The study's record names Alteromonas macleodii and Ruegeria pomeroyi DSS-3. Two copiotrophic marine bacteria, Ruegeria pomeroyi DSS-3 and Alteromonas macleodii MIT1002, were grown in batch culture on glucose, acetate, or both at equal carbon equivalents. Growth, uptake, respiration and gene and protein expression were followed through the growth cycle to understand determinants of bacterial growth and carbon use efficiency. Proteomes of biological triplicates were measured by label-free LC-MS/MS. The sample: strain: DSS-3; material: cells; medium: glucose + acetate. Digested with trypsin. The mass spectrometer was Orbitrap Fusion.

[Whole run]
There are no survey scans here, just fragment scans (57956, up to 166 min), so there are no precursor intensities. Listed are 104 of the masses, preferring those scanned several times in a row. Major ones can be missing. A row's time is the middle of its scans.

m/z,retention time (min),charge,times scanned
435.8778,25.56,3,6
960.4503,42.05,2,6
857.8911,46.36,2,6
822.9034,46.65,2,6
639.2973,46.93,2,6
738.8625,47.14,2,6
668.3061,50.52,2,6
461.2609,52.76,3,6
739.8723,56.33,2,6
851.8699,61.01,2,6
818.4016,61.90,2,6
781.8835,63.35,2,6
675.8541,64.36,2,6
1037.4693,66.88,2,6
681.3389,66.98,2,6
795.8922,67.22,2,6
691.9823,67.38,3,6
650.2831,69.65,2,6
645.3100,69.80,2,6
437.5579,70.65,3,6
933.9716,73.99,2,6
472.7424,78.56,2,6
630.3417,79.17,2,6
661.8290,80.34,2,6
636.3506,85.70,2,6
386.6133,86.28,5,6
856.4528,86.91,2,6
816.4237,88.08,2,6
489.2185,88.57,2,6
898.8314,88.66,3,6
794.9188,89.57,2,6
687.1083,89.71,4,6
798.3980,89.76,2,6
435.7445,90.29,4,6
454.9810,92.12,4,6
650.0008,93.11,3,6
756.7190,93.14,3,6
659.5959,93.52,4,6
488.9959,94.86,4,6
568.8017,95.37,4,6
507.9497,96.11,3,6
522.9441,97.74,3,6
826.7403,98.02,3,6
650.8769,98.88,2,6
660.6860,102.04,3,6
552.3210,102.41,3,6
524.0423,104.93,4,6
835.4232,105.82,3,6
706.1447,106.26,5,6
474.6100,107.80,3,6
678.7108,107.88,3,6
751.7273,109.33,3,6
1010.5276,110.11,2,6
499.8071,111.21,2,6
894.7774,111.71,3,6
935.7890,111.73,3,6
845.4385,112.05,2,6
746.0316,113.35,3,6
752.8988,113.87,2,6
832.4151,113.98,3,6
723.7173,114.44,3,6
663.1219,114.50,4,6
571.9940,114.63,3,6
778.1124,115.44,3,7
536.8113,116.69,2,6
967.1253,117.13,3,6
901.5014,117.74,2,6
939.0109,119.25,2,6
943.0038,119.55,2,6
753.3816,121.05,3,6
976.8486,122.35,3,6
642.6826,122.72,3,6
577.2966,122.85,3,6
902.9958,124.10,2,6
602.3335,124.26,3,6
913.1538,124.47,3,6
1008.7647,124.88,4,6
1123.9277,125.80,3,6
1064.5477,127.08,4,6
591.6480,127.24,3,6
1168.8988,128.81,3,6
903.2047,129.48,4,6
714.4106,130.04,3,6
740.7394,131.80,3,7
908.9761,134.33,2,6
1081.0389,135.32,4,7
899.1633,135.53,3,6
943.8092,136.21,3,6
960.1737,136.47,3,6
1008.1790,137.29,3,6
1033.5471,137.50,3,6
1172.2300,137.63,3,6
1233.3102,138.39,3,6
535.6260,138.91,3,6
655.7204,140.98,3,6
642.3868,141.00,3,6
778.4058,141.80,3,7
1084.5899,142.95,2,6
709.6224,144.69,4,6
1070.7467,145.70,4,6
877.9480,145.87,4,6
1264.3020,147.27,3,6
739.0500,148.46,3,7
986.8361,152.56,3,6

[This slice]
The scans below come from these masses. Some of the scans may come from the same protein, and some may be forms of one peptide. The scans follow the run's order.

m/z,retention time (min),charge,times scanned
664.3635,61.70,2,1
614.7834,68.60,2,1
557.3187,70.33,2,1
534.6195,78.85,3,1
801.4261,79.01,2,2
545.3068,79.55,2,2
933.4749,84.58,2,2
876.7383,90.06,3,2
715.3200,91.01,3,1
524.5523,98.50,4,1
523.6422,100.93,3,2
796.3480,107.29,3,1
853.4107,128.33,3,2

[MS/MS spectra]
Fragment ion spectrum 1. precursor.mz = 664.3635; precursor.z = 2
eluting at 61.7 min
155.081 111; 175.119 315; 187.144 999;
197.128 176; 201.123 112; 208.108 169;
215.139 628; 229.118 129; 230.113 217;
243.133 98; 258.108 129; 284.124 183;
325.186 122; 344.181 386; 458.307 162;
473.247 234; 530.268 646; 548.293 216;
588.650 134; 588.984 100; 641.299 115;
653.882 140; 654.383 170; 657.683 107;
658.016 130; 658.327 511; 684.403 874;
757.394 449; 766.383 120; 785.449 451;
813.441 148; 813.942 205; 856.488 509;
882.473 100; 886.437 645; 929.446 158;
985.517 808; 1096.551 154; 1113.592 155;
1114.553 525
Peak annotations: 175.119 (y(1) +R), 458.307 (y(4) +AVI), 684.403 (y(6) +PE), 785.449 (y(7) +T), 856.488 (y(8) +A), 1113.592 (y(10) +QE), 215.139 (b(2) +LT), 548.293 (y(10)-H2O 2+), 197.128 (b(2)-H2O), 325.186 (b(3)-H2O), 187.144 (a(2)), 230.113 (internal-TQ), 258.108 (internal-QE)
Candidate peptides: {"LTQEATPEAVIR": 0.99}
From: Protein nucleotidyltransferase YdiU (ydiU, Q5LQK9)
Probably mixed in: TLEVEVQGPGSGR [z=2] - 344.181 (b(3)), 473.247 (y(5)), 530.268 (y(6)), 658.327 (y(7)), 757.394 (y(8)), 886.437 (y(9)), 1114.553 (y(11))

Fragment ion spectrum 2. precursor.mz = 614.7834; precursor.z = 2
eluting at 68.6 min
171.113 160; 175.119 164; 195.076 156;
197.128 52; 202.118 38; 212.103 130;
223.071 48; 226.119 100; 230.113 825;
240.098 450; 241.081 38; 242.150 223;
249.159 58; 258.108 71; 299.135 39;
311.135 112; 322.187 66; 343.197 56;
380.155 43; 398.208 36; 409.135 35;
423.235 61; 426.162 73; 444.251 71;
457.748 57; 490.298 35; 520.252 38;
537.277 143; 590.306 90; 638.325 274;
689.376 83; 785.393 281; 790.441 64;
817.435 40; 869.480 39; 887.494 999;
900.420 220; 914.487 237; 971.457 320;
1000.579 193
Peak annotations: 175.119 (y(1) +R), 322.187 (y(2) +F), 423.235 (y(3) +T), 537.277 (y(4) +N), 638.325 (y(5) +T), 785.393 (y(6) +F), 900.420 (y(7) +D), 971.457 (y(8) +A), 258.108 (b(2) +EQ), 520.252 (y(4)-NH3), 240.098 (b(2)-H2O), 241.081 (b(2)-NH3), 311.135 (b(3)-H2O), 426.162 (b(4)-H2O), 230.113 (a(2))
Candidate peptides: {"EQADFTNTFR": 0.99}
From: Protein nucleotidyltransferase YdiU (ydiU, Q5LQK9)
Probably mixed in: GLAAPQVGVMQR [z=2] - 171.113 (b(2)), 242.150 (b(3)), 590.306 (y(5)), 689.376 (y(6)), 817.435 (y(7)), 914.487 (y(8))

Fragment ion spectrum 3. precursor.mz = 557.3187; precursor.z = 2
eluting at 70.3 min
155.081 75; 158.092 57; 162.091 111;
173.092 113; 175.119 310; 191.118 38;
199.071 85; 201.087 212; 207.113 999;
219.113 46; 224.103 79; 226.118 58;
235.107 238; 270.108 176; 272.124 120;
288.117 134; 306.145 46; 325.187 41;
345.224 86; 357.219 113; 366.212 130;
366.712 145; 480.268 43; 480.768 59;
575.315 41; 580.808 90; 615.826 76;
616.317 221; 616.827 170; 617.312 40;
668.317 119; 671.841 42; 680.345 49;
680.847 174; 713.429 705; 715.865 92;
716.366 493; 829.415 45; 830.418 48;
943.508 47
Peak annotations: 175.119 (y(1) +R), 713.429 (y(7)), 357.219 (y(7) 2+), 288.117 (b(3) +ESA), 158.092 (y(1)-NH3), 199.071 (b(2)-H2O), 270.108 (b(3)-H2O), 226.118 (internal-PGA), 325.187 (internal-PGAV)
Candidate peptides: {"ESALPGAVLTR": 0.90}
From: Protein nucleotidyltransferase YdiU (ydiU, Q5LQK9)

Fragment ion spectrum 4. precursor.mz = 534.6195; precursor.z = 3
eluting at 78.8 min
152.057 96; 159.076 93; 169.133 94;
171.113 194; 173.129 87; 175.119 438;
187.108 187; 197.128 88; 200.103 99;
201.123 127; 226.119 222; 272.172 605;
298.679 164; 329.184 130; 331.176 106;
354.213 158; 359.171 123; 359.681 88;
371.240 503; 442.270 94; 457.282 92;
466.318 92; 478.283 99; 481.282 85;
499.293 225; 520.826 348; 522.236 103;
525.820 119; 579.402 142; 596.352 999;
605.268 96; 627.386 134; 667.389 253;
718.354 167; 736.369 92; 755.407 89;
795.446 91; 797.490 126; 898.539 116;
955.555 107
Peak annotations: 175.119 (y(1) +R), 371.240 (y(3) +PV), 596.352 (y(5) +PQ), 298.679 (y(5) 2+), 667.389 (y(6) +A), 795.446 (y(7) +Q), 736.369 (b(7)), 354.213 (y(3)-NH3), 718.354 (b(7)-H2O), 169.133 (internal-PV-CO), 197.128 (internal-PV), 200.103 (internal-AQ), 226.119 (internal-PQ), 359.171 (internal-PGGF), 522.236 (internal-PGGFY)
Candidate peptides: {"LPGGFYTAQAPQPVR": 0.99}
From: Protein nucleotidyltransferase YdiU (ydiU, Q5LQK9)

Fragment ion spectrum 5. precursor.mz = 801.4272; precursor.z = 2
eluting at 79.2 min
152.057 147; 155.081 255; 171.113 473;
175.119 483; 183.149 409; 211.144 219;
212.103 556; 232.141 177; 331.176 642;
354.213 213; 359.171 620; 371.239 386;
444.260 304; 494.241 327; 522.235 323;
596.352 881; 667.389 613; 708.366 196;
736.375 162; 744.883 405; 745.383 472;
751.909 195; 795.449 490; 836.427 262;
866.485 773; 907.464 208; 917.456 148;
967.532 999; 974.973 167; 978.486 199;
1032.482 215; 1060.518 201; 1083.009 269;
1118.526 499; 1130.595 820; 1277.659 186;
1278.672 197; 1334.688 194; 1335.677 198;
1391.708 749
Same neutral mass as scan 4, at another charge and at about the same time. The peaks in common include that scan's y(1), y(3), y(5), y(6) and y(7).
Peak annotations: 175.119 (y(1) +R), 371.239 (y(3) +PV), 596.352 (y(5) +PQ), 667.389 (y(6) +A), 795.449 (y(7) +Q), 866.485 (y(8) +A), 967.532 (y(9) +T), 1130.595 (y(10) +Y), 1277.659 (y(11) +F), 1334.688 (y(12) +G), 1391.708 (y(13) +G), 744.883 (y(14) 2+ +P), 211.144 (b(2) +LP), 354.213 (y(3)-NH3), 917.456 (b(9)-H2O), 183.149 (a(2)), 155.081 (internal-PG), 212.103 (internal-PGG), 359.171 (internal-PGGF), 522.235 (internal-PGGFY), 745.383 (y(14) 2+ isotope), 1278.672 (y(11) isotope)
Candidate peptides: {"LPGGFYTAQAPQPVR": 0.99}
From: Protein nucleotidyltransferase YdiU (ydiU, Q5LQK9)

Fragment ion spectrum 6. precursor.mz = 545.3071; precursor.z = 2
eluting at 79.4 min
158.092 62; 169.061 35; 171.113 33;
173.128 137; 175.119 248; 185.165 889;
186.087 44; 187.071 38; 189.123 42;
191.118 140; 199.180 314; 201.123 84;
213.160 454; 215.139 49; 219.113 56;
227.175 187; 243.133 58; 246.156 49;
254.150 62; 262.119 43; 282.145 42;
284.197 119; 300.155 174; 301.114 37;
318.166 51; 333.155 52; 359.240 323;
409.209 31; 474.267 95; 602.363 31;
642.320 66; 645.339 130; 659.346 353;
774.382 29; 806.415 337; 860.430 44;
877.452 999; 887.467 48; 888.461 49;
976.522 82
Peak annotations: 175.119 (y(1) +R), 246.156 (y(2) +A), 359.240 (y(3) +L), 474.267 (y(4) +D), 659.346 (y(6) +NA), 806.415 (y(7) +F), 877.452 (y(8) +A), 976.522 (y(9) +V), 213.160 (b(2) +LV), 284.197 (b(3) +A), 158.092 (y(1)-NH3), 642.320 (y(6)-NH3), 860.430 (y(8)-NH3), 185.165 (a(2)), 171.113 (internal-VA), 186.087 (internal-NA), 187.071 (internal-AD), 191.118 (internal-AF-CO), 219.113 (internal-AF), 262.119 (internal-FN), 300.155 (internal-ADL), 301.114 (internal-NAD), 333.155 (internal-AFN)
Candidate peptides: {"LVAFNADLAR": 0.99}
From: Protein nucleotidyltransferase YdiU (ydiU, Q5LQK9)

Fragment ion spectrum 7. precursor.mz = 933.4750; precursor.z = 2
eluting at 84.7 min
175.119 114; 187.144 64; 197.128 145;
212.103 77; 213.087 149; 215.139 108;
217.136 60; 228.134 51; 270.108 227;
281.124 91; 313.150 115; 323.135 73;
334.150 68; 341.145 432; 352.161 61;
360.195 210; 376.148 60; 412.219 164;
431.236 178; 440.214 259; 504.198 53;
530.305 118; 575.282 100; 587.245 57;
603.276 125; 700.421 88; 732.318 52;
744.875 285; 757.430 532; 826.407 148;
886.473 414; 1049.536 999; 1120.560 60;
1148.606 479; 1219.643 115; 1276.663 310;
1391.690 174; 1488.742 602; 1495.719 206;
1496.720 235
Peak annotations: 175.119 (y(1) +R), 360.195 (y(3) +GQ), 431.236 (y(4) +A), 530.305 (y(5) +V), 757.430 (y(8) +GGI), 886.473 (y(9) +E), 1049.536 (y(10) +Y), 1148.606 (y(11) +V), 1219.643 (y(12) +A), 1276.663 (y(13) +G), 1391.690 (y(14) +D), 1488.742 (y(15) +P), 744.875 (y(15) 2+), 826.407 (y(16) 2+ +Y), 215.139 (b(2) +IT), 197.128 (b(2)-H2O), 187.144 (a(2)), 213.087 (internal-PD), 228.134 (internal-GAV), 270.108 (internal-PDG), 341.145 (internal-PDGA), 376.148 (internal-YPD), 440.214 (internal-PDGAV), 603.276 (internal-PDGAVY)
Candidate peptides: {"ITYPDGAVYEGGIVAGQR": 0.99}
From: MORN repeat protein (SPO0425, Q5LWB7)

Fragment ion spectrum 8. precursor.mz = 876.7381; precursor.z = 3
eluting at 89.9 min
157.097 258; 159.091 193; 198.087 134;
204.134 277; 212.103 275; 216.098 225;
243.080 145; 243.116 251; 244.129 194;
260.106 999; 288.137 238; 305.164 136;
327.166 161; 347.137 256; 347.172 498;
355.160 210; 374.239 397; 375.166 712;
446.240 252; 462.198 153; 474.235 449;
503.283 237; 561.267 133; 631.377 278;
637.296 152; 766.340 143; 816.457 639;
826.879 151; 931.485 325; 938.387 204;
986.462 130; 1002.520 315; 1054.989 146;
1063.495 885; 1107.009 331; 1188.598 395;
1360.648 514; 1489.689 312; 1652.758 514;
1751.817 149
Peak annotations: 204.134 (y(2) +GK), 374.239 (y(4) +GL), 503.283 (y(5) +E), 631.377 (y(6) +K), 816.457 (y(8) +GQ), 931.485 (y(9) +D), 1002.520 (y(10) +A), 1188.598 (y(11) +W), 1360.648 (y(13) +GD), 1489.689 (y(14) +E), 1652.758 (y(15) +Y), 826.879 (y(15) 2+), 1751.817 (y(16) +V), 986.462 (y(18) 2+ +GY), 1063.495 (y(20) 2+ +PG), 1107.009 (y(21) 2+ +S), 157.097 (b(2) +GV), 288.137 (b(3) +M), 1054.989 (y(20)-NH3 2+), 198.087 (internal-QS-H2O), 212.103 (internal-PGG), 216.098 (internal-QS), 260.106 (internal-MQ), 347.137 (internal-MQS), 375.166 (internal-PGGY), 474.235 (internal-PGGYV), 637.296 (internal-PGGYVY), 159.091 (immonium W)
Candidate peptides: {"GVMQSPGGYVYEGDWADGQKEGLGK": 0.99}
From: MORN repeat protein (SPO0425, Q5LWB7)

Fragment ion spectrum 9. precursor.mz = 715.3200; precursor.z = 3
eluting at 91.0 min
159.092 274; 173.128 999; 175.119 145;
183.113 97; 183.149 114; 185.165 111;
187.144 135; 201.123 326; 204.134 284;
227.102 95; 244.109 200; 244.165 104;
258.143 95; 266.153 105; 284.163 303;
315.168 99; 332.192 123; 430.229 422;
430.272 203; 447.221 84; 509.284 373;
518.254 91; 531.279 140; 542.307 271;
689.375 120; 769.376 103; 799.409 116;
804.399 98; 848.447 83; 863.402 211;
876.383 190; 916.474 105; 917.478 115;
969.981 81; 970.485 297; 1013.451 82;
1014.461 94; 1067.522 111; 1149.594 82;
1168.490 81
Relative to scan 8, this peptide measures about 484.25 Da lighter. Shifted by that mass: that scan's y(9) to 447.221 (y(4) here), y(10) to 518.254 (y(5) here), y(13) to 876.383 (y(8) here), y(15) to 1168.490 (y(10) here).
Peak annotations: 332.192 (y(3) +GQK), 447.221 (y(4) +D), 518.254 (y(5) +A), 876.383 (y(8) +GDW), 1168.490 (y(10) +YE), 258.143 (y(2)-NH3), 315.168 (y(3)-NH3), 159.092 (immonium W)
Candidate peptides: {"GVMQSPGGYVYEGDWADGQK": 0.90}
From: MORN repeat protein (SPO0425, Q5LWB7)

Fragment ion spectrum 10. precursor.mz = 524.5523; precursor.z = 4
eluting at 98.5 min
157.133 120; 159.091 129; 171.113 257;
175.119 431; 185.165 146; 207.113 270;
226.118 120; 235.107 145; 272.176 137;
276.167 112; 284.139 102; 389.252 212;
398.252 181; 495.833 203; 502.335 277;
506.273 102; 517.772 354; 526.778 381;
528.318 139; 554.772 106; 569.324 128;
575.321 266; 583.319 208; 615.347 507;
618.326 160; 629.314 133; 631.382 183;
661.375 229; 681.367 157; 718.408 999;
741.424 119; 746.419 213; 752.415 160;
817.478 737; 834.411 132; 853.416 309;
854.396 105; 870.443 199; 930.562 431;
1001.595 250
Peak annotations: 175.119 (y(1) +R), 276.167 (y(2) +T), 389.252 (y(3) +L), 502.335 (y(4) +L), 631.382 (y(5) +E), 718.408 (y(6) +S), 817.478 (y(7) +V), 930.562 (y(8) +L), 1001.595 (y(9) +A), 661.375 (y(19) 3+), 171.113 (b(2) +IG), 583.319 (b(12) 2+), 398.252 (internal-GIAR)
Candidate peptides: {"IGIARPGEGDKALVSELLTR": 0.99}
From: Protein nucleotidyltransferase YdiU (ydiU, Q5LQK9)

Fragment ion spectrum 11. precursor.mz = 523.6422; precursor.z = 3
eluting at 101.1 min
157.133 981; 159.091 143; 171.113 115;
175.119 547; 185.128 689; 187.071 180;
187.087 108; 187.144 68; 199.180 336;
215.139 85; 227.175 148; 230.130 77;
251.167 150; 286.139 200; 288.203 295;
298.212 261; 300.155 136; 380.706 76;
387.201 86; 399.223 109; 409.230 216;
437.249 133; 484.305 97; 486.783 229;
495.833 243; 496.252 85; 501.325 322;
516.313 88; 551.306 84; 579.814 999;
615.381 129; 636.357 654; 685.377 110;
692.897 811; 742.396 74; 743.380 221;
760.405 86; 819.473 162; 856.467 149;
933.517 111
Peak annotations: 175.119 (y(1) +R), 501.325 (y(4) +GIR), 251.167 (y(4) 2+), 760.405 (y(7) +GSD), 380.706 (y(7) 2+), 437.249 (y(8) 2+ +L), 486.783 (y(9) 2+ +V), 551.306 (y(10) 2+ +E), 579.814 (y(11) 2+ +G), 636.357 (y(12) 2+ +L), 692.897 (y(13) 2+ +L), 185.128 (b(2) +AI), 298.212 (b(3) +L), 685.377 (y(6)-H2O), 742.396 (y(7)-H2O), 743.380 (y(7)-NH3), 856.467 (y(8)-NH3), 157.133 (a(2)), 171.113 (internal-LG), 187.071 (internal-GE), 199.180 (internal-IL-CO), 227.175 (internal-IL), 286.139 (internal-GEV), 300.155 (internal-LGE), 399.223 (internal-LGEV)
Candidate peptides: {"AILLGEVLGSDGIRR": 0.99}
From: Protein nucleotidyltransferase YdiU (ydiU, Q5LQK9)

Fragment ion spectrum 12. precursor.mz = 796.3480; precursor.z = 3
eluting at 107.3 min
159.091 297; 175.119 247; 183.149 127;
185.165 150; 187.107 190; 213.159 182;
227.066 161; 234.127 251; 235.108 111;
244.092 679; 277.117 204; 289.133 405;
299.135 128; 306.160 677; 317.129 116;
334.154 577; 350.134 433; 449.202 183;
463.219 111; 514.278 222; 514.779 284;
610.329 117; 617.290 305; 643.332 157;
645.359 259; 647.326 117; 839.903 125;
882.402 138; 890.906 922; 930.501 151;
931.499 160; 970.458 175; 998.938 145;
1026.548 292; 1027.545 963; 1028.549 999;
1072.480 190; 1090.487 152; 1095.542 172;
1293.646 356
Peak annotations: 175.119 (y(1) +R), 645.359 (y(4) +WRQ), 617.290 (y(9) 2+), 890.906 (y(14) 2+), 998.938 (y(16) 2+ +TD), 1072.480 (y(17) 2+ +F), 244.092 (b(2) +DQ), 882.402 (y(14)-NH3 2+), 227.066 (b(2)-NH3), 350.134 (internal-AYD), 159.091 (immonium W)
Candidate peptides: {"DQFTDPTAYDSWAEDWRQR": 0.90}
From: Protein nucleotidyltransferase YdiU (ydiU, Q5LQK9)

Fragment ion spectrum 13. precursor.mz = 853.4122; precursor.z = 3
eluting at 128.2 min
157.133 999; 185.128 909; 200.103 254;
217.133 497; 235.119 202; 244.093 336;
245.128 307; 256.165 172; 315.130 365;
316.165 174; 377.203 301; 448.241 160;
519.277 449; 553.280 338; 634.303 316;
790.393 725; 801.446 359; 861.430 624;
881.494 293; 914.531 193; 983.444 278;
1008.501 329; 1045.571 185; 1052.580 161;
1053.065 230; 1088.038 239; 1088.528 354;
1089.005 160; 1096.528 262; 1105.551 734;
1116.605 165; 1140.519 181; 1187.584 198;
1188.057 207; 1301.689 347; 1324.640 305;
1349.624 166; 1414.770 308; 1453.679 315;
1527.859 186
Peak annotations: none
Candidate peptides: unknown
A peptide near this m/z would explain some peaks: AANEAGVGEPHLINAAMLAELEALR [z=3] - 801.446 (y(7)), 914.531 (y(8)), 1045.571 (y(9)), 1116.605 (y(10)), 1301.689 (y(12)), 1414.770 (y(13)), 1527.859 (y(14))

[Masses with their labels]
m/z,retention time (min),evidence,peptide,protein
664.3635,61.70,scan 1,LTQEATPEAVIR,ydiU
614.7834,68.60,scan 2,EQADFTNTFR,ydiU
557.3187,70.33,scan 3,ESALPGAVLTR,ydiU
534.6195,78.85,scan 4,LPGGFYTAQAPQPVR,ydiU
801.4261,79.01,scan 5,LPGGFYTAQAPQPVR,ydiU
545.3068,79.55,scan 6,LVAFNADLAR,ydiU
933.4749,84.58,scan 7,ITYPDGAVYEGGIVAGQR,MORN repeat protein (Q5LWB7)
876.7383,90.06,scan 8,GVMQSPGGYVYEGDWADGQKEGLGK,MORN repeat protein (Q5LWB7)
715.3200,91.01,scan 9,GVMQSPGGYVYEGDWADGQK,MORN repeat protein (Q5LWB7)
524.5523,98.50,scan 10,IGIARPGEGDKALVSELLTR,ydiU
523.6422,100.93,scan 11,AILLGEVLGSDGIRR,ydiU
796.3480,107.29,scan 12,DQFTDPTAYDSWAEDWRQR,ydiU
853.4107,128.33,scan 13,no label,-

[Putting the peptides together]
- Scans 1, 2, 3, 4, 5, 6, 10, 11 and 12: 8 peptides of Protein nucleotidyltransferase YdiU (ydiU, Q5LQK9). These scans cover residues 14-28, 32-41, 90-104, 162-172, 336-355, 359-368 and 377-407 of its 472 residues.
- Scans 7, 8 and 9: 3 peptides of MORN repeat protein (SPO0425, Q5LWB7). These scans cover residues 143-185 of its 470 residues.